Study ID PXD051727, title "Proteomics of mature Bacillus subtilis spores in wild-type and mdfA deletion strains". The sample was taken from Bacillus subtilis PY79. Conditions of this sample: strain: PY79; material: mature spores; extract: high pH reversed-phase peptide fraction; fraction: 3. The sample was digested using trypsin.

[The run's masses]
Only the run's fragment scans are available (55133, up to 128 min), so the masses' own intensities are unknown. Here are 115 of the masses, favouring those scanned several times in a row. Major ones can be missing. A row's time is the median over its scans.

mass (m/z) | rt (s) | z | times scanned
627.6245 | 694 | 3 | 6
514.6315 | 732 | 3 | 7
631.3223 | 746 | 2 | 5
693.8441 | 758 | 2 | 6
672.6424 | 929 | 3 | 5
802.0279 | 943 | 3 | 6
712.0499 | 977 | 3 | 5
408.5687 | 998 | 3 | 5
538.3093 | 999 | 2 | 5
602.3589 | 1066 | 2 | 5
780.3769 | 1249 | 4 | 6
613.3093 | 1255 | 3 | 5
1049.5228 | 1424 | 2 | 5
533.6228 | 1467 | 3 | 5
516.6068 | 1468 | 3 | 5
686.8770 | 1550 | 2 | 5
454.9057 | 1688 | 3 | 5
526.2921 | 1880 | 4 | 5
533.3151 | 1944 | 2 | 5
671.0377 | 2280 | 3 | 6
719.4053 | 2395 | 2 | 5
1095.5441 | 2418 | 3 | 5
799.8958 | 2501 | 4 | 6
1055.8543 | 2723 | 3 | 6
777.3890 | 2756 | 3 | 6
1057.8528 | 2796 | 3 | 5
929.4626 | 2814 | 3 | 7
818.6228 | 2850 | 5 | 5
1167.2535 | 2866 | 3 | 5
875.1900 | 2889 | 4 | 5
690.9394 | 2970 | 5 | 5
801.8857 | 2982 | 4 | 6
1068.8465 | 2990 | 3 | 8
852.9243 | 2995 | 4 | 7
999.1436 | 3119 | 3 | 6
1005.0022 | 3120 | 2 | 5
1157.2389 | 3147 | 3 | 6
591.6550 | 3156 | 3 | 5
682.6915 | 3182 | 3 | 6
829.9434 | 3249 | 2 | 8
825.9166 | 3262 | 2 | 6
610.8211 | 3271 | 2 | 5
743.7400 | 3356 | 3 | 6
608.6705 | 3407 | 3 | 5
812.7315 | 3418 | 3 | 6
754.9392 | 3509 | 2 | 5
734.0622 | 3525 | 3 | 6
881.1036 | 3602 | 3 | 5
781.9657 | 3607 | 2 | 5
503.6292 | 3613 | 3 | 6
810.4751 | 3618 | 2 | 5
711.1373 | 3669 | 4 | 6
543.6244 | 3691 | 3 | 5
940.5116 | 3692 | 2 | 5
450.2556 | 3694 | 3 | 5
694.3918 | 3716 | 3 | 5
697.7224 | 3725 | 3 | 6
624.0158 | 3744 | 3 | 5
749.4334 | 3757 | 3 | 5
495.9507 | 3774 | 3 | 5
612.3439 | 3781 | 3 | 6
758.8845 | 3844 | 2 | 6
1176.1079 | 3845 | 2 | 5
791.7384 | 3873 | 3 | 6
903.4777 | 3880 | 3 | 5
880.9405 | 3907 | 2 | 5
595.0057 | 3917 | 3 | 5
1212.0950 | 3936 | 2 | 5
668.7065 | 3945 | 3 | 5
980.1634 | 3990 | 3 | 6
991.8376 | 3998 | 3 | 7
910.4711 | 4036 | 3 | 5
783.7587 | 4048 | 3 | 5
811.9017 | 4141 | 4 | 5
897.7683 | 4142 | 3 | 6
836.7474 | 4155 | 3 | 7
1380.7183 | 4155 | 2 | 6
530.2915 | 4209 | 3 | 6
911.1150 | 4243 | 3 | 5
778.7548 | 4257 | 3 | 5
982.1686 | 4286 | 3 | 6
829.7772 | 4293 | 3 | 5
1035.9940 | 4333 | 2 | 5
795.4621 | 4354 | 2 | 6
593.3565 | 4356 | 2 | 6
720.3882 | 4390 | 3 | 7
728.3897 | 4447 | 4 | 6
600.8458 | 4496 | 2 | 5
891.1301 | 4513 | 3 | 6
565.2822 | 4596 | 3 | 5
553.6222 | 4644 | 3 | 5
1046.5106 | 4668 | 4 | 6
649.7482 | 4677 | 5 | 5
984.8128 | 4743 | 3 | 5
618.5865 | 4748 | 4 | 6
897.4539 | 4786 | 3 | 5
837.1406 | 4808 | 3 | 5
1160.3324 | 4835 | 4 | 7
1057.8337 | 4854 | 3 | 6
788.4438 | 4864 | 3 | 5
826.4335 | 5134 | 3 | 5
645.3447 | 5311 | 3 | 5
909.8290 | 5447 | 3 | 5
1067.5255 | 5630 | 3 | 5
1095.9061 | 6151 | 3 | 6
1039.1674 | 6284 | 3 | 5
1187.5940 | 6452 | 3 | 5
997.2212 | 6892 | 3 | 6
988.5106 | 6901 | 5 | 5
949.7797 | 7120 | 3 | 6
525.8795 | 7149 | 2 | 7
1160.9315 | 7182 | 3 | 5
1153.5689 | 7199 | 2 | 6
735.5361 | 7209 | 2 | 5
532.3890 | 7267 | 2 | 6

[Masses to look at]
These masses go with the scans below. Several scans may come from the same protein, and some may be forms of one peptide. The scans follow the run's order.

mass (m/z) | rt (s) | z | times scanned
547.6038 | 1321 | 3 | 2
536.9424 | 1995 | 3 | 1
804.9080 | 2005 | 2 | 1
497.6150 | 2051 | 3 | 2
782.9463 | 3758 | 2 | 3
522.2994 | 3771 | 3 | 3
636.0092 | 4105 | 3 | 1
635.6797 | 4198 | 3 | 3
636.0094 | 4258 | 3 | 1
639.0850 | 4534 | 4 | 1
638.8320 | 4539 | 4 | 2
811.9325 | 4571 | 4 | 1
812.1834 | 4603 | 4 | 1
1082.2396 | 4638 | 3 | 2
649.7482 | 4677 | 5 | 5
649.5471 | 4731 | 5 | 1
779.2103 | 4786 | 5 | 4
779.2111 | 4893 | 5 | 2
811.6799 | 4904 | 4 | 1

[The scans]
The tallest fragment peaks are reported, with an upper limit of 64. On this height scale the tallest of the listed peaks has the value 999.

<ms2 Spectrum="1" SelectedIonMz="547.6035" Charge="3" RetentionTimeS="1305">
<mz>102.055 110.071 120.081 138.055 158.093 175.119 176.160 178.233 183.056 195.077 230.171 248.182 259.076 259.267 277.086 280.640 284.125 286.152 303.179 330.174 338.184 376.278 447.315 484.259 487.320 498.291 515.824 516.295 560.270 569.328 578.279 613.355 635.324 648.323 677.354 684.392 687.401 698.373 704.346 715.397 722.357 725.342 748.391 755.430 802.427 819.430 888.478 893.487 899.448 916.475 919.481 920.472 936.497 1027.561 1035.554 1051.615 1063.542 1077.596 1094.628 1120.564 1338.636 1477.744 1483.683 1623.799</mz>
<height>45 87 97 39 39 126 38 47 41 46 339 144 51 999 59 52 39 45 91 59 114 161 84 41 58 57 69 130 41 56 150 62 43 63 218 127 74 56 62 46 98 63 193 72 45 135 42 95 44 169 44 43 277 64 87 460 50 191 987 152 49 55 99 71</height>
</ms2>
Peak labels:
  175.12 y1 +R
  303.18 y2 +Q
  725.34 y5 +FGW(+31.99)
  715.40 b4
  802.43 b5 +S
  916.48 b6 +N
  1063.54 b7 +F
  1120.56 b8 +G
  1338.64 b9 +W(+31.99)
  158.09 y1-NH3
  286.15 y2-NH3
  498.29 b2-NH3
  569.33 b3-NH3
  698.37 b4-NH3
  899.45 b6-NH3
  487.32 a2
  687.40 a4
  888.48 a6
  1035.55 a7
  102.06 immonium E
  120.08 immonium F
  230.17 cleaved tag
Sequence: (+229.16)-REAESNFGW(+31.99)QR
Estimated confidence: 90%
Lower-ranked matches: none

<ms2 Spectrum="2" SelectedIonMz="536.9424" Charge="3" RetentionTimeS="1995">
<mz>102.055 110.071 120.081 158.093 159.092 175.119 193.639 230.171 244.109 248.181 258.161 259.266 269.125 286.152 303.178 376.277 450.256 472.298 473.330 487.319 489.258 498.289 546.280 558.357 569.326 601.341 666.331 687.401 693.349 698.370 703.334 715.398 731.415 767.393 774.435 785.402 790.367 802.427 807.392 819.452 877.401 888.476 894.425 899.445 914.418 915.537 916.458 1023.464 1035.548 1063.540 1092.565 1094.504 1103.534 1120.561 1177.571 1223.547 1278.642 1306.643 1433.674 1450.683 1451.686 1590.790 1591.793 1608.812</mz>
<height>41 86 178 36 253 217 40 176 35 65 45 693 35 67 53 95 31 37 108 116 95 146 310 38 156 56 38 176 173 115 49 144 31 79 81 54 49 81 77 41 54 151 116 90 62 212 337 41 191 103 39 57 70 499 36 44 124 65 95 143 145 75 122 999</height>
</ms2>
Against scan 1, this peptide measures about 31.98 Da lighter. Shared peaks include scan 1's b4, b5, b7, b8, y1 and y2. Moved by the same mass: scan 1's b9 to 1306.64, y5 to 693.35.
Peak labels:
  175.12 y1 +R
  303.18 y2 +Q
  489.26 y3 +W
  546.28 y4 +G
  693.35 y5 +F
  807.39 y6 +N
  894.43 y7 +S
  1023.46 y8 +E
  1094.50 y9 +A
  1223.55 y10 +E
  193.64 b1++ +(+229.16)-R
  258.16 b2++ +E
  715.40 b4 +AE
  802.43 b5 +S
  1063.54 b7 +NF
  1120.56 b8 +G
  1306.64 b9 +W
  158.09 y1-NH3
  286.15 y2-NH3
  790.37 y6-NH3
  877.40 y7-NH3
  498.29 b2-NH3
  569.33 b3-NH3
  698.37 b4-NH3
  785.40 b5-NH3
  899.45 b6-NH3
  1103.53 b8-NH3
  487.32 a2
  558.36 a3
  687.40 a4
  774.44 a5
  1035.55 a7
  1092.57 a8
  1278.64 a9
  1608.81 prec
  244.11 internal GW
  102.06 immonium E
  120.08 immonium F
  159.09 immonium W
  230.17 cleaved tag
Sequence: (+229.16)-REAESNFGWQR
Estimated confidence: 99%
Lower-ranked matches: none

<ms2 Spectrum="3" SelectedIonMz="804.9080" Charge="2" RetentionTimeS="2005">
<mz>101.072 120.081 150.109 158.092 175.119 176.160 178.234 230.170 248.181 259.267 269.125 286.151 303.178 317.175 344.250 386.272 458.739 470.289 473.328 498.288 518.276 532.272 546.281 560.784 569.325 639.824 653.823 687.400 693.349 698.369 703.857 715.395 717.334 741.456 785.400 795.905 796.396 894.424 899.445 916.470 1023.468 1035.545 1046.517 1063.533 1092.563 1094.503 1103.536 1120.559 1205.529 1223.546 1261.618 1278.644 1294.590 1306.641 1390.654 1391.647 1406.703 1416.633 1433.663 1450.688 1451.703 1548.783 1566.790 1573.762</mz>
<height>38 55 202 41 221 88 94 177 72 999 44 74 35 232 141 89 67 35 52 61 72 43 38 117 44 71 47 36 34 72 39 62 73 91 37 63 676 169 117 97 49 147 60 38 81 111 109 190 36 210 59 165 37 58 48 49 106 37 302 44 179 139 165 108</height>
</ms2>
The same neutral mass as scan 2, in a different charge state and at about the same time. The peaks in common include that scan's y1, y2, y4, y5, y7, y8, y9 and y10.
Peak labels:
  175.12 y1 +R
  303.18 y2 +Q
  546.28 y4 +GW
  693.35 y5 +F
  894.42 y7 +SN
  1023.47 y8 +E
  1094.50 y9 +A
  1223.55 y10 +E
  386.27 b1 +(+229.16)-R
  715.40 b4 +EAE
  916.47 b6 +SN
  458.74 b6++
  1063.53 b7 +F
  532.27 b7++
  1120.56 b8 +G
  560.78 b8++
  1306.64 b9 +W
  653.82 b9++
  158.09 y1-NH3
  286.15 y2-NH3
  1205.53 y10-H2O
  498.29 b2-NH3
  569.33 b3-NH3
  698.37 b4-NH3
  785.40 b5-NH3
  899.45 b6-NH3
  1046.52 b7-NH3
  1103.54 b8-NH3
  687.40 a4
  1035.55 a7
  1092.56 a8
  1278.64 a9
  795.91 prec-H2O++
  796.40 prec-NH3++
  101.07 immonium Q
  120.08 immonium F
  230.17 cleaved tag
Sequence: (+229.16)-REAESNFGWQR
Estimated confidence: 99%
Lower-ranked matches: none

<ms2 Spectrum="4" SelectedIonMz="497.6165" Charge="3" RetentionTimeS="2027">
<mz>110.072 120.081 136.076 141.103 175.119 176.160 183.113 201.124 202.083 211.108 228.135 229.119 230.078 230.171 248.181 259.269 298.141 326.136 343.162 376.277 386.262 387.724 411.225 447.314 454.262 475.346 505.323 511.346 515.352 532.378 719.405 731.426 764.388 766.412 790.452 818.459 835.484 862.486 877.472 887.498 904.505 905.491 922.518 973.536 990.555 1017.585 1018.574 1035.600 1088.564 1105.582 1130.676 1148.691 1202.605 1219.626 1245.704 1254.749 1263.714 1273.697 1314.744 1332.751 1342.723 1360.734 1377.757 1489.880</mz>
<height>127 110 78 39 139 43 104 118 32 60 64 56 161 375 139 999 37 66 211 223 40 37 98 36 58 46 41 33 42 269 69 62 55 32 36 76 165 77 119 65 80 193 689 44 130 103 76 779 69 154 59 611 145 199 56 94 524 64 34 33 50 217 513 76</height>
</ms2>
Peak labels:
  175.12 y1 +R
  532.38 y2 +K(+229.16)
  835.48 y5 +SSE
  922.52 y6 +S
  1035.60 y7 +L
  1148.69 y8 +L
  1263.71 y9 +D
  1377.76 y10 +N
  228.14 b2 +IN
  343.16 b3 +D
  515.35 y2-NH3
  731.43 y4-NH3
  818.46 y5-NH3
  904.51 y6-H2O
  905.49 y6-NH3
  1017.59 y7-H2O
  1018.57 y7-NH3
  1130.68 y8-H2O
  1245.70 y9-H2O
  1360.73 y10-NH3
  211.11 b2-NH3
  326.14 b3-NH3
  183.11 internal LS-H2O
  201.12 internal LS
  202.08 internal ND-CO
  229.12 internal DL
  230.08 internal ND
  230.17 cleaved tag
Sequence: INDLLSSSEK(+229.16)R
Estimated confidence: 99%
Lower-ranked matches: none

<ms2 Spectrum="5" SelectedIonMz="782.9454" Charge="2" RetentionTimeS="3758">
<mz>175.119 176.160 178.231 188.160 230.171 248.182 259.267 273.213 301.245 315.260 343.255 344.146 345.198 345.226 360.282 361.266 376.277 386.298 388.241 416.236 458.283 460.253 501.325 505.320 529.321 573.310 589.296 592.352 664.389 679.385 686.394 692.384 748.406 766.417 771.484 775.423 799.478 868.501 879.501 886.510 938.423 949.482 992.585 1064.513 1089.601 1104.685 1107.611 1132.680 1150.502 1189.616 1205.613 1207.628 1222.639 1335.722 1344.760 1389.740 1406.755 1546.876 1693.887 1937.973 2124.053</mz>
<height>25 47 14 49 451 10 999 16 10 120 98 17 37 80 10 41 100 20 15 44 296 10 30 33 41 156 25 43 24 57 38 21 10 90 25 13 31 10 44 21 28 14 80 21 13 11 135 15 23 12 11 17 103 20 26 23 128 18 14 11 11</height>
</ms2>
Peak labels:
  376.28 y1 +K(+229.16)
  505.32 y2 +E
  592.35 y3 +S
  679.39 y4 +S
  766.42 y5 +S
  879.50 y6 +L
  992.59 y7 +L
  1107.61 y8 +D
  1222.64 y9 +N(+0.98)
  343.26 b1 +(+229.16)-I
  458.28 b2 +N(+0.98)
  573.31 b3 +D
  686.39 b4 +L
  799.48 b5 +L
  886.51 b6 +S
  1189.62 b9 +SSE
  748.41 y5-H2O
  1089.60 y8-H2O
  1205.61 y9-NH3
  868.50 b6-H2O
  315.26 a1
  771.48 a5
  344.15 internal N(+0.98)DL
  230.17 cleaved tag
Sequence: (+229.16)-IN(+0.98)DLLSSSEK(+229.16)
Estimated confidence: 99%
Lower-ranked matches: none

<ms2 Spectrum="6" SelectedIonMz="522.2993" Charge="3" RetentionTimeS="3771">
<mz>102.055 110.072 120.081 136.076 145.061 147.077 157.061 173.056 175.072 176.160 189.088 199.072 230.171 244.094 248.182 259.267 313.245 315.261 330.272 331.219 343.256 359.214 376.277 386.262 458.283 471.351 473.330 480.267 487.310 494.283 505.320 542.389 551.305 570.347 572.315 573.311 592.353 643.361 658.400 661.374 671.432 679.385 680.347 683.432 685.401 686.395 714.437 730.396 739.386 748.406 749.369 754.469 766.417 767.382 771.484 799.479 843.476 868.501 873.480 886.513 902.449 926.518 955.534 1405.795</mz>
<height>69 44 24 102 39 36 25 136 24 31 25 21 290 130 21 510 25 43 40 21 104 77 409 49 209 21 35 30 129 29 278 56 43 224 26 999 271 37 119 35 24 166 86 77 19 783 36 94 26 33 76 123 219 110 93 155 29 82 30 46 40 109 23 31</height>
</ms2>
Same neutral mass as scan 5, in a different charge state and at about the same time. Recurring here: scan 5's b4, b5, b6, y1, y2, y3, y4 and y5.
Peak labels:
  376.28 y1 +K(+229.16)
  505.32 y2 +E
  592.35 y3 +S
  679.39 y4 +S
  766.42 y5 +S
  343.26 b1 +(+229.16)-I
  458.28 b2 +N(+0.98)
  573.31 b3 +D
  686.40 b4 +L
  799.48 b5 +L
  886.51 b6 +S
  487.31 y2-H2O
  661.37 y4-H2O
  748.41 y5-H2O
  868.50 b6-H2O
  955.53 b7-H2O
  315.26 a1
  658.40 a4
  771.48 a5
  147.08 internal SS-CO
  157.06 internal SS-H2O
  175.07 internal SS
  102.06 immonium E
  230.17 cleaved tag
Sequence: (+229.16)-IN(+0.98)DLLSSSEK(+229.16)
Estimated confidence: 99%
Lower-ranked matches: none

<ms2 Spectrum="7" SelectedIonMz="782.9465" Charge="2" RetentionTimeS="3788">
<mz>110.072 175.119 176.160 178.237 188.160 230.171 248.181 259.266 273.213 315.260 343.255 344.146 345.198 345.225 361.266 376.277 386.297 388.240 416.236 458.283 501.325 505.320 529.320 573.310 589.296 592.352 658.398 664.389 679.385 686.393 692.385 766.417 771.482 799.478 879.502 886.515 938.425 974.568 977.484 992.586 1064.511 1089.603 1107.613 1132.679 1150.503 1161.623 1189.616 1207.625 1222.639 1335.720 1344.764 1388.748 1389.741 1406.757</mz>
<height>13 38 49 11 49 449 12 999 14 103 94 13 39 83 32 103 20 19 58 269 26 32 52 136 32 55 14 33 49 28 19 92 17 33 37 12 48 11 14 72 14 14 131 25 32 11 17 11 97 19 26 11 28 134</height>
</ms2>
The same precursor as scan 5. Shared peaks include scan 5's y2, y3, y4, y5, y6, y7, y8 and y9.
Peak labels:
  376.28 y1 +K(+229.16)
  505.32 y2 +E
  592.35 y3 +S
  679.39 y4 +S
  766.42 y5 +S
  879.50 y6 +L
  992.59 y7 +L
  1107.61 y8 +D
  1222.64 y9 +N(+0.98)
  343.26 b1 +(+229.16)-I
  458.28 b2 +N(+0.98)
  573.31 b3 +D
  686.39 b4 +L
  799.48 b5 +L
  886.52 b6 +S
  1189.62 b9 +SSE
  974.57 y7-H2O
  1089.60 y8-H2O
  315.26 a1
  658.40 a4
  771.48 a5
  1161.62 a9
  344.15 internal N(+0.98)DL
  230.17 cleaved tag
Sequence: (+229.16)-IN(+0.98)DLLSSSEK(+229.16)
Estimated confidence: 99%
Lower-ranked matches: none

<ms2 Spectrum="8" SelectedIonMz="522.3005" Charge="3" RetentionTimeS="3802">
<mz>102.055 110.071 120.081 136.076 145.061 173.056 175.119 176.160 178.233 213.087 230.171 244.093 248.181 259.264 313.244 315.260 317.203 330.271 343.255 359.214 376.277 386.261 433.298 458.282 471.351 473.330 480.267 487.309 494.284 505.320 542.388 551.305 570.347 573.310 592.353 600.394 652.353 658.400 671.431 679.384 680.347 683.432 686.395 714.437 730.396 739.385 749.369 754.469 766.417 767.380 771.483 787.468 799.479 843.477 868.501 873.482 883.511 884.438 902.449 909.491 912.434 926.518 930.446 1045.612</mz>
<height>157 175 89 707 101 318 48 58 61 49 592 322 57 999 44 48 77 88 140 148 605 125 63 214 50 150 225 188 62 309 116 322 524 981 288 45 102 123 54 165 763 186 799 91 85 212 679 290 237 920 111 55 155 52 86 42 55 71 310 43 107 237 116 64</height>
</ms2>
Same neutral mass as scan 7, at another charge and at about the same time. The peaks in common include scan 7's b3, b4, b5, y1, y2, y3, y4 and y5.
Peak labels:
  376.28 y1 +K(+229.16)
  505.32 y2 +E
  592.35 y3 +S
  679.38 y4 +S
  766.42 y5 +S
  343.26 b1 +(+229.16)-I
  458.28 b2 +N(+0.98)
  573.31 b3 +D
  686.40 b4 +L
  799.48 b5 +L
  487.31 y2-H2O
  868.50 b6-H2O
  315.26 a1
  658.40 a4
  771.48 a5
  102.06 immonium E
  230.17 cleaved tag
Sequence: (+229.16)-IN(+0.98)DLLSSSEK(+229.16)
Estimated confidence: 99%
Lower-ranked matches: none

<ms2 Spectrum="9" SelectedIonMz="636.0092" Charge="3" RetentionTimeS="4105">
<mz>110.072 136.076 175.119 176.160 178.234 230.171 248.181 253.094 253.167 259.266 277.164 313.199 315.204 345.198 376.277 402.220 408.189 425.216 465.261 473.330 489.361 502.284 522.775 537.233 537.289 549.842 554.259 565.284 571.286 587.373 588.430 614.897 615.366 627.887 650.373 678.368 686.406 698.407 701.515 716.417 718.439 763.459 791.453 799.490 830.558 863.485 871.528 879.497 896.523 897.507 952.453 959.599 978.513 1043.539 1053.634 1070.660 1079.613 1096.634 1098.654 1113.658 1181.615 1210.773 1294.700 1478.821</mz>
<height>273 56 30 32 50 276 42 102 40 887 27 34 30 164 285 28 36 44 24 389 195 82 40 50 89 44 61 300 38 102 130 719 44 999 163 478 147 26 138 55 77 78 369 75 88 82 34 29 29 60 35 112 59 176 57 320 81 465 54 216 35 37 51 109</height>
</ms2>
Peak labels:
  376.28 y1 +K(+229.16)
  473.33 y2 +P
  587.37 y3 +N
  716.42 y4 +E
  863.49 y5 +F
  978.51 y6 +D
  345.20 b1 +(+229.16)-N(+0.98)
  402.22 b2 +G
  565.28 b3 +Y
  678.37 b4 +I
  791.45 b5 +I
  1043.54 b7 +HD
  698.41 y4-H2O
  537.29 a3
  650.37 a4
  763.46 a5
  110.07 immonium H
  136.08 immonium Y
  230.17 cleaved tag
Sequence: (+229.16)-N(+0.98)GYIIHDFENPK(+229.16)
Estimated confidence: 99%
Lower-ranked matches: none

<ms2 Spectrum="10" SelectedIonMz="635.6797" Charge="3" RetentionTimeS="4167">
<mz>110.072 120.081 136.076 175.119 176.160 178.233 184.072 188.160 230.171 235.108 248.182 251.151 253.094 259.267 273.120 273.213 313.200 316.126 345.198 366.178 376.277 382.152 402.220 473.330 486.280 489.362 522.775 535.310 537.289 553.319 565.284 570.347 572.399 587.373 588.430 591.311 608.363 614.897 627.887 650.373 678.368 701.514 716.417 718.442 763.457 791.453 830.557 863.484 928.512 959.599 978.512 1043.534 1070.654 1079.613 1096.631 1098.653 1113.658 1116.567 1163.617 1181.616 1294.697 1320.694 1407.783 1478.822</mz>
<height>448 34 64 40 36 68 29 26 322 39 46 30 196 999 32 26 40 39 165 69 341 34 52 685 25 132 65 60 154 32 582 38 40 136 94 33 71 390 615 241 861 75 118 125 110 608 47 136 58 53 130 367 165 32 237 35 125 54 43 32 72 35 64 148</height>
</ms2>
Against scan 9, the neutral mass is about 0.99 Da lighter. The peaks in common include scan 9's y1, y2, y3, y4, y5 and y6.
Peak labels:
  376.28 y1 +K(+229.16)
  473.33 y2 +P
  587.37 y3 +N
  716.42 y4 +E
  863.48 y5 +F
  978.51 y6 +D
  570.35 y3-NH3
  366.18 internal IHD
  110.07 immonium H
  120.08 immonium F
  136.08 immonium Y
  230.17 cleaved tag
Sequence: (+229.16)-NGYIIHDFENPK(+229.16)
Estimated confidence: 99%
Lower-ranked matches: none

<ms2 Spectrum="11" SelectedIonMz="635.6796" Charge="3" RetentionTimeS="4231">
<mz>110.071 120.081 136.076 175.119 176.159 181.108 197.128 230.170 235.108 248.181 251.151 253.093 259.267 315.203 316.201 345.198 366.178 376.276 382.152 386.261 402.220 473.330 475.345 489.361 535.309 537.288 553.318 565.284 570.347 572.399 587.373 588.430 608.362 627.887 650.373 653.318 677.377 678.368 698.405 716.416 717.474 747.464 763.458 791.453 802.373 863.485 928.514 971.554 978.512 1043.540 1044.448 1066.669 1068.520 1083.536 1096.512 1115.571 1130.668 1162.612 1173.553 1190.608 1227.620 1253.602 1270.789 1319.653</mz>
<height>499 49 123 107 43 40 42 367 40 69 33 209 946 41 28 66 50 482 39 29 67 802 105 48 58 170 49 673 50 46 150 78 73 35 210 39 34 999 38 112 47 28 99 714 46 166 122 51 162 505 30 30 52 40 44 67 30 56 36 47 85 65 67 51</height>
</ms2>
Same precursor as scan 10. Shared peaks include that scan's y1, y2, y3, y4, y5 and y6.
Peak labels:
  376.28 y1 +K(+229.16)
  473.33 y2 +P
  587.37 y3 +N
  716.42 y4 +E
  863.49 y5 +F
  978.51 y6 +D
  1115.57 y7 +H
  677.38 b4
  570.35 y3-NH3
  698.41 y4-H2O
  366.18 internal IHD
  110.07 immonium H
  120.08 immonium F
  136.08 immonium Y
  230.17 cleaved tag
Sequence: (+229.16)-NGYIIHDFENPK(+229.16)
Estimated confidence: 99%
Lower-ranked matches: none

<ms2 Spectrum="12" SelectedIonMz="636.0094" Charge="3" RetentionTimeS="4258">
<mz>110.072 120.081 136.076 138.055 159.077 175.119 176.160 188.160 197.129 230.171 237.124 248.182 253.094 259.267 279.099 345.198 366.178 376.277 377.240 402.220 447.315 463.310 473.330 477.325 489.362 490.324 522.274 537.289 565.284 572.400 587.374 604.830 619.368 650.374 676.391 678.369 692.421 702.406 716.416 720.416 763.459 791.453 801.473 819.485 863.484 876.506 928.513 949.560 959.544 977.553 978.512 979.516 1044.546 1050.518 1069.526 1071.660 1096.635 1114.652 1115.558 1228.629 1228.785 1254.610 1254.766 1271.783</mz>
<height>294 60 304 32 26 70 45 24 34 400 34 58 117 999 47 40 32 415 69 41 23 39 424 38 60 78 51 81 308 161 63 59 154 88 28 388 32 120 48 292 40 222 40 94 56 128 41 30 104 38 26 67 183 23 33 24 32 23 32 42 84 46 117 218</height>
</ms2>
Same precursor as scan 9, but 3 min later. Shared peaks include scan 9's b4, b5, y1, y2, y3, y4, y5 and y6.
Peak labels:
  376.28 y1 +K(+229.16)
  473.33 y2 +P
  587.37 y3 +N
  716.42 y4 +E
  863.48 y5 +F
  978.51 y6 +D
  345.20 b1 +(+229.16)-N(+0.98)
  402.22 b2 +G
  565.28 b3 +Y
  678.37 b4 +I
  791.45 b5 +I
  928.51 b6 +H
  522.27 b7++ +D
  537.29 a3
  650.37 a4
  763.46 a5
  366.18 internal IHD
  110.07 immonium H
  120.08 immonium F
  136.08 immonium Y
  230.17 cleaved tag
Sequence: (+229.16)-N(+0.98)GYIIHDFENPK(+229.16)
Estimated confidence: 99%
Lower-ranked matches: none

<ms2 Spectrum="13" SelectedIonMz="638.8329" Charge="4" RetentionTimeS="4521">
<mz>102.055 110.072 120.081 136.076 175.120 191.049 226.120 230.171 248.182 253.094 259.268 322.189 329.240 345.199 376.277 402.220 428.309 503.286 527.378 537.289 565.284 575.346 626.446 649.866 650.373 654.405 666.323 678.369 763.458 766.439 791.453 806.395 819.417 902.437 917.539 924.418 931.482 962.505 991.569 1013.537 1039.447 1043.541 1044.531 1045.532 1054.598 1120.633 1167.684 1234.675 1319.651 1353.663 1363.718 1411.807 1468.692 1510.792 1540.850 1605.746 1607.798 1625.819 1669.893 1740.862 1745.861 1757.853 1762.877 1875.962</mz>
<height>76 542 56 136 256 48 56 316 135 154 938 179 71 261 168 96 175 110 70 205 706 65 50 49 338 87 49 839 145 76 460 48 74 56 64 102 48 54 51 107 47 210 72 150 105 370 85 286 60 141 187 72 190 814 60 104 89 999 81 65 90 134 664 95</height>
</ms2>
Compared with scan 10, this peptide measures about 647.29 Da heavier. Moved by the same mass: scan 10's y2 to 1120.63 (y7 here), y3 to 1234.68 (y8 here), y4 to 1363.72 (y9 here), y5 to 1510.79 (y10 here), y6 to 1625.82 (y11 here).
Peak labels:
  175.12 y1 +R
  666.32 y5
  1120.63 y7 +PK(+229.16)
  1234.68 y8 +N
  1363.72 y9 +E
  1510.79 y10 +F
  1625.82 y11 +D
  1762.88 y12 +H
  1875.96 y13 +I
  503.29 y6-H2O++
  1607.80 y11-H2O
  1745.86 y12-NH3
  102.06 immonium E
  110.07 immonium H
  120.08 immonium F
  136.08 immonium Y
  230.17 cleaved tag
Sequence: (+229.16)-NGYIIHDFENPK(+229.16)QYAER
Estimated confidence: 90%
Lower-ranked matches: none

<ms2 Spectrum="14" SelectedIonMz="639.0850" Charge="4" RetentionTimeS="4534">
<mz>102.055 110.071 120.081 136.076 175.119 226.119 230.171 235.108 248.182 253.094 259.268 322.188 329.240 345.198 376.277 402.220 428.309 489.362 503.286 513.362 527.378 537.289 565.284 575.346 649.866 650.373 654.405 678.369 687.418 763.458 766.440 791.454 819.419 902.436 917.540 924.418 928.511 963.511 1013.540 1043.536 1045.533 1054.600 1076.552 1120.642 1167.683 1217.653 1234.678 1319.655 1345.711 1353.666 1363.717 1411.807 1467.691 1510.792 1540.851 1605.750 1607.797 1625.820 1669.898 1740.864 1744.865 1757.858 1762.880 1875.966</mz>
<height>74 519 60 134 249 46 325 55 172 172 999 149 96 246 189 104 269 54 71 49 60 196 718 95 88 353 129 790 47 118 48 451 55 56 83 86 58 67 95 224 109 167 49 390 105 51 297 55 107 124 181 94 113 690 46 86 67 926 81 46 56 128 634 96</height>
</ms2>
Compared with scan 13, this peptide measures about 1.01 Da heavier. The peaks in common include that scan's y1, y7, y8, y9, y10, y11, y12 and y13.
Peak labels:
  175.12 y1 +R
  1120.64 y7
  1234.68 y8 +N
  1363.72 y9 +E
  1510.79 y10 +F
  1625.82 y11 +D
  1762.88 y12 +H
  1875.97 y13 +I
  1076.55 y15++ +YI
  345.20 b1 +(+229.16)-N(+0.98)
  402.22 b2 +G
  565.28 b3 +Y
  678.37 b4 +I
  791.45 b5 +I
  928.51 b6 +H
  1043.54 b7 +D
  1319.66 b9 +FE
  503.29 y6-H2O++
  1217.65 y8-NH3
  1345.71 y9-H2O
  1607.80 y11-H2O
  1744.87 y12-H2O
  537.29 a3
  650.37 a4
  763.46 a5
  235.11 internal YA
  253.09 internal HD
  102.06 immonium E
  110.07 immonium H
  120.08 immonium F
  136.08 immonium Y
  230.17 cleaved tag
Sequence: (+229.16)-N(+0.98)GYIIHDFENPK(+229.16)QYAER
Estimated confidence: 99%
Lower-ranked matches: none

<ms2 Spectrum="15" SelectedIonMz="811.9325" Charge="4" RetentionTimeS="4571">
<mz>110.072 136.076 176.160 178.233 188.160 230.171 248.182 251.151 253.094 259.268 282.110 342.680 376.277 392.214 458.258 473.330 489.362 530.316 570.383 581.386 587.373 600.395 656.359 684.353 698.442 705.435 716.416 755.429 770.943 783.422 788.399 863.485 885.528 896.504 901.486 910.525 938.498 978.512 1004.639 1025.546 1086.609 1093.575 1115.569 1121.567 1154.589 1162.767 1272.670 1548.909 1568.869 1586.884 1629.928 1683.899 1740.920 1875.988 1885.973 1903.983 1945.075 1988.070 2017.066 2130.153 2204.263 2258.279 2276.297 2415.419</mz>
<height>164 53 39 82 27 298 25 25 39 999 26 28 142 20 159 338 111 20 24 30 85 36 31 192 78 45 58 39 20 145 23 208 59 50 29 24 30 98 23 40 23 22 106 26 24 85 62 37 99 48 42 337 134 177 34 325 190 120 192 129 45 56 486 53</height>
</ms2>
Compared with scan 12, the neutral mass is about 1338.69 Da heavier. The peaks in common include scan 12's y1, y2, y3, y4, y5 and y6. Shifted by that mass: that scan's b1 to 1683.90 (b12 here), b2 to 1740.92 (b13 here), b3 to 1903.98 (b14 here), b4 to 2017.07 (b15 here), b5 to 2130.15 (b16 here).
Peak labels:
  376.28 y1 +K(+229.16)
  473.33 y2 +P
  587.37 y3 +N
  716.42 y4 +E
  863.49 y5 +F
  978.51 y6 +D
  1115.57 y7 +H
  458.26 b3 +(+229.16)-GGN
  684.35 b5 +PE
  783.42 b6 +V
  896.50 b7 +I
  1025.55 b8 +E
  1154.59 b9 +E
  1568.87 b11 +GK(+229.16)
  1683.90 b12 +N(+0.98)
  1740.92 b13 +G
  1903.98 b14 +Y
  2017.07 b15 +I
  2130.15 b16 +I
  1272.67 y18-NH3++
  1885.97 b14-H2O
  656.36 a5
  755.43 a6
  1875.99 a14
  251.15 internal IH
  253.09 internal HD
  530.32 internal GK(+229.16)N(+0.98)
  110.07 immonium H
  136.08 immonium Y
  230.17 cleaved tag
Sequence: (+229.16)-GGNPEVIEEGK(+229.16)N(+0.98)GYIIHDFENPK(+229.16)
Estimated confidence: 95%
Lower-ranked matches: none

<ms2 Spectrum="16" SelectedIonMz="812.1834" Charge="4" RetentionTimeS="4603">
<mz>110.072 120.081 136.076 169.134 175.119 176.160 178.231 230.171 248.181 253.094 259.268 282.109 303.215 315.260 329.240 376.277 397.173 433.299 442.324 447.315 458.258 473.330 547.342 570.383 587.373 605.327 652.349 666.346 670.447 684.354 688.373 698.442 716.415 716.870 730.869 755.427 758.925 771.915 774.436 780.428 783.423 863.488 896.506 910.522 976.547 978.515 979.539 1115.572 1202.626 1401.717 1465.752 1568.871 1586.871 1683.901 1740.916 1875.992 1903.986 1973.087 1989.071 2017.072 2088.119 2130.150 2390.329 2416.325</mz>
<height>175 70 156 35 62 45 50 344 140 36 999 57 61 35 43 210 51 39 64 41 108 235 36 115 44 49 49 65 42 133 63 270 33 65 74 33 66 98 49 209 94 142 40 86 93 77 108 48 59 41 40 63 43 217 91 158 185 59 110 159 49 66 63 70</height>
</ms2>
Peak labels:
  376.28 y1 +K(+229.16)
  473.33 y2 +P
  587.37 y3 +N
  716.42 y4 +E
  863.49 y5 +F
  978.52 y6 +D
  1115.57 y7 +H
  458.26 b3 +(+229.16)-GGN
  684.35 b5 +PE
  783.42 b6 +V
  896.51 b7 +I
  1568.87 b11
  1683.90 b12 +N(+0.98)
  1740.92 b13 +G
  1903.99 b14 +Y
  2017.07 b15 +I
  2130.15 b16 +I
  666.35 b5-H2O
  755.43 a6
  1875.99 a14
  1989.07 a15
  110.07 immonium H
  120.08 immonium F
  136.08 immonium Y
  230.17 cleaved tag
Sequence: (+229.16)-GGNPEVIEEGK(+229.16)N(+0.98)GYIIHDFENPK(+229.16) as its M+1 isotope
Estimated confidence: 90%
Lower-ranked matches: none

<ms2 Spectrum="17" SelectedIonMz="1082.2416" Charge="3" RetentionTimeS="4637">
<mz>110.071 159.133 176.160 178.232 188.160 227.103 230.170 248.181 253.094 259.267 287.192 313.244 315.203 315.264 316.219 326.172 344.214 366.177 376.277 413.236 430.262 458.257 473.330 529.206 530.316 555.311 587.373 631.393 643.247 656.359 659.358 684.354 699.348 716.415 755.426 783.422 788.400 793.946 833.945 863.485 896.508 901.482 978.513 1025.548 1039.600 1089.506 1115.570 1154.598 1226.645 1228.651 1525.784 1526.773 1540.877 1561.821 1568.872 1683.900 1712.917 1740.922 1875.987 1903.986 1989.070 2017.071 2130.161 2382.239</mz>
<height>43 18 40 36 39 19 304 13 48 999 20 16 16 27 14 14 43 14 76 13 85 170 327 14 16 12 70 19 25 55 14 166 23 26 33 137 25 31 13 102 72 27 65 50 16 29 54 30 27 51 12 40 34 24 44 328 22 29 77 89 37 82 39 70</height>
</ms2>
Same neutral mass as scan 15, at another charge. Recurring here: that scan's b16, y1, y2, y3, y4, y5, y6 and y7.
Peak labels:
  376.28 y1 +K(+229.16)
  473.33 y2 +P
  587.37 y3 +N
  716.42 y4 +E
  863.49 y5 +F
  978.51 y6 +D
  1115.57 y7 +H
  1228.65 y8 +I
  1561.82 y11 +GYI
  287.19 b1 +(+229.16)-G
  344.21 b2 +G
  458.26 b3 +N
  555.31 b4 +P
  684.35 b5 +E
  783.42 b6 +V
  896.51 b7 +I
  1025.55 b8 +E
  1154.60 b9 +E
  1568.87 b11 +GK(+229.16)
  1683.90 b12 +N(+0.98)
  1740.92 b13 +G
  1903.99 b14 +Y
  2017.07 b15 +I
  2130.16 b16 +I
  2382.24 b18 +HD
  833.95 b12-NH3++
  316.22 a2
  430.26 a3
  656.36 a5
  755.43 a6
  1540.88 a11
  1712.92 a13
  1875.99 a14
  1989.07 a15
  227.10 internal PE
  253.09 internal HD
  326.17 internal PEV
  366.18 internal IHD
  529.21 internal HDFE
  530.32 internal GK(+229.16)N(+0.98)
  659.36 internal EGK(+229.16)N(+0.98)
  110.07 immonium H
  230.17 cleaved tag
Sequence: (+229.16)-GGNPEVIEEGK(+229.16)N(+0.98)GYIIHDFENPK(+229.16)
Estimated confidence: 99%
Lower-ranked matches: none

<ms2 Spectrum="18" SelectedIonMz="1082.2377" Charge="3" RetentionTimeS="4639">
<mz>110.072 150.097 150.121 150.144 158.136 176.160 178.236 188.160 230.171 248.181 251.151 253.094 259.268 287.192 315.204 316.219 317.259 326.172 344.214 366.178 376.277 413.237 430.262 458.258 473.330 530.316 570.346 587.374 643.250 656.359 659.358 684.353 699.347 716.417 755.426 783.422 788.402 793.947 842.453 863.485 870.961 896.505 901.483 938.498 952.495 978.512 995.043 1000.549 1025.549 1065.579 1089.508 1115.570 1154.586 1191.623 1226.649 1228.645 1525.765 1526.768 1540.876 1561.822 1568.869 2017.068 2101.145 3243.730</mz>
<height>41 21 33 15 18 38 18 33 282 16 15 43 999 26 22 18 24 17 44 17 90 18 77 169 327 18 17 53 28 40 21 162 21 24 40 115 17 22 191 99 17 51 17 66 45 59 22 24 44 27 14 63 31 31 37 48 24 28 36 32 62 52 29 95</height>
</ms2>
The same neutral mass as scan 15, in a different charge state. Recurring here: that scan's b15, y1, y2, y3, y4, y5, y6 and y7.
Peak labels:
  376.28 y1 +K(+229.16)
  473.33 y2 +P
  587.37 y3 +N
  716.42 y4 +E
  863.49 y5 +F
  978.51 y6 +D
  1115.57 y7 +H
  1228.65 y8 +I
  1561.82 y11 +GYI
  287.19 b1 +(+229.16)-G
  344.21 b2 +G
  458.26 b3 +N
  684.35 b5 +PE
  783.42 b6 +V
  896.51 b7 +I
  1025.55 b8 +E
  1154.59 b9 +E
  1568.87 b11 +GK(+229.16)
  842.45 b12++ +N(+0.98)
  870.96 b13++ +G
  952.50 b14++ +Y
  2017.07 b15 +I
  1065.58 b16++ +I
  1191.62 b18++ +HD
  570.35 y3-NH3
  316.22 a2
  430.26 a3
  656.36 a5
  755.43 a6
  1540.88 a11
  251.15 internal IH
  253.09 internal HD
  326.17 internal PEV
  366.18 internal IHD
  530.32 internal GK(+229.16)N(+0.98)
  659.36 internal EGK(+229.16)N(+0.98)
  110.07 immonium H
  230.17 cleaved tag
Sequence: (+229.16)-GGNPEVIEEGK(+229.16)N(+0.98)GYIIHDFENPK(+229.16)
Estimated confidence: 99%
Lower-ranked matches: none

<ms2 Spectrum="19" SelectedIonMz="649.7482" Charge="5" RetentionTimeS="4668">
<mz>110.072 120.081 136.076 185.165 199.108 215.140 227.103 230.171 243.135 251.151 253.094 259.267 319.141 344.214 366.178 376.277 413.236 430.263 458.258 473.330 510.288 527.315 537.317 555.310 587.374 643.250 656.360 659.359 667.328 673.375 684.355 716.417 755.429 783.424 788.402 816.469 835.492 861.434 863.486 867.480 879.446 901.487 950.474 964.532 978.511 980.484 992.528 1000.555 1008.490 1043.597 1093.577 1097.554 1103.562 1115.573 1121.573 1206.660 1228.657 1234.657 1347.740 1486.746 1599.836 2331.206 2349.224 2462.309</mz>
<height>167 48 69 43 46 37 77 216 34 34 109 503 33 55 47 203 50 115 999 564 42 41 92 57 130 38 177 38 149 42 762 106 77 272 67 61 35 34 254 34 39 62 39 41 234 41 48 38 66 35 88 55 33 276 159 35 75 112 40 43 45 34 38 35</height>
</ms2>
The same neutral mass as scan 17, at another charge. The peaks in common include that scan's y1, y2, y3, y4, y5, y6, y7 and y8.
Peak labels:
  376.28 y1 +K(+229.16)
  473.33 y2 +P
  587.37 y3 +N
  716.42 y4 +E
  863.49 y5 +F
  978.51 y6 +D
  1115.57 y7 +H
  1228.66 y8 +I
  2349.22 y16
  2462.31 y17 +I
  344.21 b2 +(+229.16)-GG
  458.26 b3 +N
  555.31 b4 +P
  684.36 b5 +E
  783.42 b6 +V
  1097.55 y7-H2O
  2331.21 y16-H2O
  667.33 b5-NH3
  430.26 a3
  527.32 a4
  656.36 a5
  755.43 a6
  199.11 internal PE-CO
  215.14 internal IE-CO
  227.10 internal PE
  243.14 internal IE
  251.15 internal IH
  253.09 internal HD
  366.18 internal IHD
  659.36 internal EGK(+229.16)N(+0.98)
  673.38 internal EEGK(+229.16)
  110.07 immonium H
  120.08 immonium F
  136.08 immonium Y
  230.17 cleaved tag
Sequence: (+229.16)-GGNPEVIEEGK(+229.16)N(+0.98)GYIIHDFENPK(+229.16)
Estimated confidence: 85%
Lower-ranked matches: none

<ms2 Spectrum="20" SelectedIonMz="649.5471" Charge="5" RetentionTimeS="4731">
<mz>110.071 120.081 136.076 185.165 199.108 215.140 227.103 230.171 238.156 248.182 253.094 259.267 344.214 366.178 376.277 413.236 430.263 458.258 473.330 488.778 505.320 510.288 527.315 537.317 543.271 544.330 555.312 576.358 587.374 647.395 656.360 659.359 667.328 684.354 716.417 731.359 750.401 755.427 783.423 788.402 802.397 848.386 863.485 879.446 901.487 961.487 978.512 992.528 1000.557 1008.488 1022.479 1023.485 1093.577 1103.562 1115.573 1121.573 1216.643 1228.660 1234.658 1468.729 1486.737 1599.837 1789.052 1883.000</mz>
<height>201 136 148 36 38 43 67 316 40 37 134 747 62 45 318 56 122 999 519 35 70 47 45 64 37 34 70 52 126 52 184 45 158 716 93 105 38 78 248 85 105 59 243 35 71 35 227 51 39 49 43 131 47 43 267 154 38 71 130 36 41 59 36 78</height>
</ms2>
Against scan 18, this peptide measures about 0.99 Da lighter. Shared peaks include that scan's y1, y2, y3, y4, y5, y6, y7 and y8.
Peak labels:
  376.28 y1 +K(+229.16)
  473.33 y2 +P
  587.37 y3 +N
  716.42 y4 +E
  863.49 y5 +F
  978.51 y6 +D
  1115.57 y7 +H
  1228.66 y8 +I
  344.21 b2 +(+229.16)-GG
  458.26 b3 +N
  555.31 b4 +P
  684.35 b5 +E
  783.42 b6 +V
  961.49 y6-NH3
  667.33 b5-NH3
  430.26 a3
  527.32 a4
  656.36 a5
  755.43 a6
  199.11 internal PE-CO
  227.10 internal PE
  253.09 internal HD
  366.18 internal IHD
  544.33 internal EGK(+229.16)
  110.07 immonium H
  120.08 immonium F
  136.08 immonium Y
  230.17 cleaved tag
Sequence: (+229.16)-GGNPEVIEEGK(+229.16)NGYIIHDFENPK(+229.16)
Estimated confidence: 90%
Lower-ranked matches: none

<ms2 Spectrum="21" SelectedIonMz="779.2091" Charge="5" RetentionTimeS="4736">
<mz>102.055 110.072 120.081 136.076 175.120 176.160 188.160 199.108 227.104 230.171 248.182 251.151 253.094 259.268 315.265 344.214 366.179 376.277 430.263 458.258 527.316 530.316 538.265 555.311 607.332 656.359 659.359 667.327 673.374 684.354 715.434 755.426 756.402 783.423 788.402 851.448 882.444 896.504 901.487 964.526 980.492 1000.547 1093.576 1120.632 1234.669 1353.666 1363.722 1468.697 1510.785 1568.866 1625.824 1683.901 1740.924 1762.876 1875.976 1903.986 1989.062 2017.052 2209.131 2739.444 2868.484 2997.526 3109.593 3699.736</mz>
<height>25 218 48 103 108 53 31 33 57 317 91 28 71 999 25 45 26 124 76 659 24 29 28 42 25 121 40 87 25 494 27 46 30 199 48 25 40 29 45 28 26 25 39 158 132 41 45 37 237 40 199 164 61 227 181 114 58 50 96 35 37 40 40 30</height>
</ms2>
Relative to scan 19, the neutral mass is about 647.30 Da heavier. Recurring here: scan 19's b2, b3, b4, b5 and b6. Shifted by that mass: scan 19's y2 to 1120.63 (y7 here), y3 to 1234.67 (y8 here), y4 to 1363.72 (y9 here), y5 to 1510.79 (y10 here), y6 to 1625.82 (y11 here).
Peak labels:
  175.12 y1 +R
  538.27 y4 +YAE
  1120.63 y7 +PK(+229.16)Q
  1234.67 y8 +N
  1363.72 y9 +E
  1510.79 y10 +F
  1625.82 y11 +D
  1762.88 y12 +H
  1875.98 y13 +I
  1989.06 y14 +I
  2209.13 y16 +GY
  3109.59 y22
  344.21 b2 +(+229.16)-GG
  458.26 b3 +N
  555.31 b4 +P
  684.35 b5 +E
  783.42 b6 +V
  896.50 b7 +I
  1568.87 b11
  1683.90 b12 +N(+0.98)
  1740.92 b13 +G
  1903.99 b14 +Y
  756.40 b17+++ +IIH
  667.33 b5-NH3
  430.26 a3
  527.32 a4
  656.36 a5
  755.43 a6
  199.11 internal PE-CO
  227.10 internal PE
  251.15 internal IH
  253.09 internal HD
  366.18 internal IHD
  530.32 internal GK(+229.16)N(+0.98)
  659.36 internal EGK(+229.16)N(+0.98)
  673.37 internal EEGK(+229.16)
  102.06 immonium E
  110.07 immonium H
  120.08 immonium F
  136.08 immonium Y
  230.17 cleaved tag
Sequence: (+229.16)-GGNPEVIEEGK(+229.16)N(+0.98)GYIIHDFENPK(+229.16)QYAER
Estimated confidence: 98%
Lower-ranked matches: none

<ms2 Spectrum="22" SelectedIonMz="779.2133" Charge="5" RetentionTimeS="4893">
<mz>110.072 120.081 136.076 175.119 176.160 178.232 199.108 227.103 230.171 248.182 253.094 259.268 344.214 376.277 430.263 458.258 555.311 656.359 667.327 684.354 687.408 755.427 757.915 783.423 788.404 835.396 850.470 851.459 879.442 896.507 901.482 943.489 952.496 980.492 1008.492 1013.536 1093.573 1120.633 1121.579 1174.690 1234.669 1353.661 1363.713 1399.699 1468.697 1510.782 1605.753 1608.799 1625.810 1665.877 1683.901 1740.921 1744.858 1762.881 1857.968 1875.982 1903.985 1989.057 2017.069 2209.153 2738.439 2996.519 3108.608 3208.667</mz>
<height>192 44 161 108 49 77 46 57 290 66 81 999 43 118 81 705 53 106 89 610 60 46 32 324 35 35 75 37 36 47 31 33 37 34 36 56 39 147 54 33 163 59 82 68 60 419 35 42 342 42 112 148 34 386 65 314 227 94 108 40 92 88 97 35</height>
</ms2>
The same precursor as scan 21, but 3 min later. Shared peaks include scan 21's y1, y7, y8, y9, y10, y11, y12 and y14.
Peak labels:
  175.12 y1 +R
  1120.63 y7
  1234.67 y8 +N
  1363.71 y9 +E
  1510.78 y10 +F
  1625.81 y11 +D
  1762.88 y12 +H
  1989.06 y14 +II
  2738.44 y19
  2996.52 y21 +EE
  3208.67 y23 +VI
  344.21 b2 +(+229.16)-GG
  458.26 b3 +N
  555.31 b4 +P
  684.35 b5 +E
  783.42 b6 +V
  896.51 b7 +I
  1683.90 b12
  1740.92 b13 +G
  1903.99 b14 +Y
  952.50 b14++
  2017.07 b15 +I
  1608.80 y11-NH3
  1744.86 y12-H2O
  667.33 b5-NH3
  1665.88 b12-H2O
  943.49 b14-H2O++
  430.26 a3
  656.36 a5
  755.43 a6
  1875.98 a14
  199.11 internal PE-CO
  227.10 internal PE
  253.09 internal HD
  110.07 immonium H
  120.08 immonium F
  136.08 immonium Y
  230.17 cleaved tag
Sequence: (+229.16)-GGNPEVIEEGK(+229.16)N(+0.98)GYIIHDFENPK(+229.16)QYAER
Estimated confidence: 98%
Lower-ranked matches: none

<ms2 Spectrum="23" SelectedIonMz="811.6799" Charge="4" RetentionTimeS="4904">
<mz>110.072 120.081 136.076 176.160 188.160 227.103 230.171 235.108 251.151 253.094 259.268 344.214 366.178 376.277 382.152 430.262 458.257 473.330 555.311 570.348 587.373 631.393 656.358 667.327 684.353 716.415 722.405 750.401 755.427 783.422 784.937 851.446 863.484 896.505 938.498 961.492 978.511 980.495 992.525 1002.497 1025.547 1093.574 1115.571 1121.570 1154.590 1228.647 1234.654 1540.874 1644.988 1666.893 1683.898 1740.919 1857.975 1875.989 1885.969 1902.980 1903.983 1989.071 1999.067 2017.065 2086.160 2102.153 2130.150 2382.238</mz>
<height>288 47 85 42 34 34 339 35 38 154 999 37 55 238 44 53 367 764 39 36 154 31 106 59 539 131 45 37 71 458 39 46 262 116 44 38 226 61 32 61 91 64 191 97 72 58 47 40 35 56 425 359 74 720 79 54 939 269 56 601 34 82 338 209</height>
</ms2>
Same neutral mass as scan 20, in a different charge state, but 3 min later. Recurring here: scan 20's y1, y2, y3, y4, y5, y6, y7 and y8.
Peak labels:
  376.28 y1 +K(+229.16)
  473.33 y2 +P
  587.37 y3 +N
  716.42 y4 +E
  863.48 y5 +F
  978.51 y6 +D
  1115.57 y7 +H
  1228.65 y8 +I
  344.21 b2 +(+229.16)-GG
  458.26 b3 +N
  555.31 b4 +P
  684.35 b5 +E
  783.42 b6 +V
  896.51 b7 +I
  1025.55 b8 +E
  1154.59 b9 +E
  784.94 b11++ +GK(+229.16)
  570.35 y3-NH3
  961.49 y6-NH3
  667.33 b5-NH3
  1885.97 b14-NH3
  1999.07 b15-NH3
  430.26 a3
  656.36 a5
  755.43 a6
  227.10 internal PE
  251.15 internal IH
  253.09 internal HD
  366.18 internal IHD
  110.07 immonium H
  120.08 immonium F
  136.08 immonium Y
  230.17 cleaved tag
Sequence: (+229.16)-GGNPEVIEEGK(+229.16)NGYIIHDFENPK(+229.16)
Estimated confidence: 90%
Lower-ranked matches: none

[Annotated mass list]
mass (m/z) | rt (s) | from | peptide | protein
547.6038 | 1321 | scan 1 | (+229.16)-REAESNFGW(+31.99)QR | cotSA
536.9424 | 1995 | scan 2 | (+229.16)-REAESNFGWQR | cotSA
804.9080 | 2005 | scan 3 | (+229.16)-REAESNFGWQR | cotSA
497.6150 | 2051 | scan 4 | INDLLSSSEK(+229.16)R | cotSA
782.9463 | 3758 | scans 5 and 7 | (+229.16)-IN(+0.98)DLLSSSEK(+229.16) | cotSA
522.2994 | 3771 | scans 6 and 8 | (+229.16)-IN(+0.98)DLLSSSEK(+229.16) | cotSA
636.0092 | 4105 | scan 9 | (+229.16)-N(+0.98)GYIIHDFENPK(+229.16) | cotSA
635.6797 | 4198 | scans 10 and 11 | (+229.16)-NGYIIHDFENPK(+229.16) | cotSA
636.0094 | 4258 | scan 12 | (+229.16)-N(+0.98)GYIIHDFENPK(+229.16) | cotSA
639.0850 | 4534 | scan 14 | (+229.16)-N(+0.98)GYIIHDFENPK(+229.16)QYAER | cotSA
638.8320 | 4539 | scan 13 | (+229.16)-NGYIIHDFENPK(+229.16)QYAER | cotSA
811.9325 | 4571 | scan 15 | (+229.16)-GGNPEVIEEGK(+229.16)N(+0.98)GYIIHDFENPK(+229.16) | cotSA
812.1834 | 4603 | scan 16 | (+229.16)-GGNPEVIEEGK(+229.16)N(+0.98)GYIIHDFENPK(+229.16) as its M+1 isotope | cotSA
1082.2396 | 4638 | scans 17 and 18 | (+229.16)-GGNPEVIEEGK(+229.16)N(+0.98)GYIIHDFENPK(+229.16) | cotSA
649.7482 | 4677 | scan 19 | (+229.16)-GGNPEVIEEGK(+229.16)N(+0.98)GYIIHDFENPK(+229.16) | cotSA
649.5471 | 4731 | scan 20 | (+229.16)-GGNPEVIEEGK(+229.16)NGYIIHDFENPK(+229.16) | cotSA
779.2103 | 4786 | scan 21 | (+229.16)-GGNPEVIEEGK(+229.16)N(+0.98)GYIIHDFENPK(+229.16)QYAER | cotSA
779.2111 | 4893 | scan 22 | (+229.16)-GGNPEVIEEGK(+229.16)N(+0.98)GYIIHDFENPK(+229.16)QYAER | cotSA
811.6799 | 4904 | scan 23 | (+229.16)-GGNPEVIEEGK(+229.16)NGYIIHDFENPK(+229.16) | cotSA

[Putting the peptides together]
- Scans 1, 2, 3, 4, 5, 6, 7, 8, 9, 10, 11, 12, 13, 14, 15, 16, 17, 18, 19, 20, 21, 22 and 23: 7 peptides of Spore coat protein SA (cotSA, P46915). These scans cover residues 307-345 and 354-364 of its 377 residues.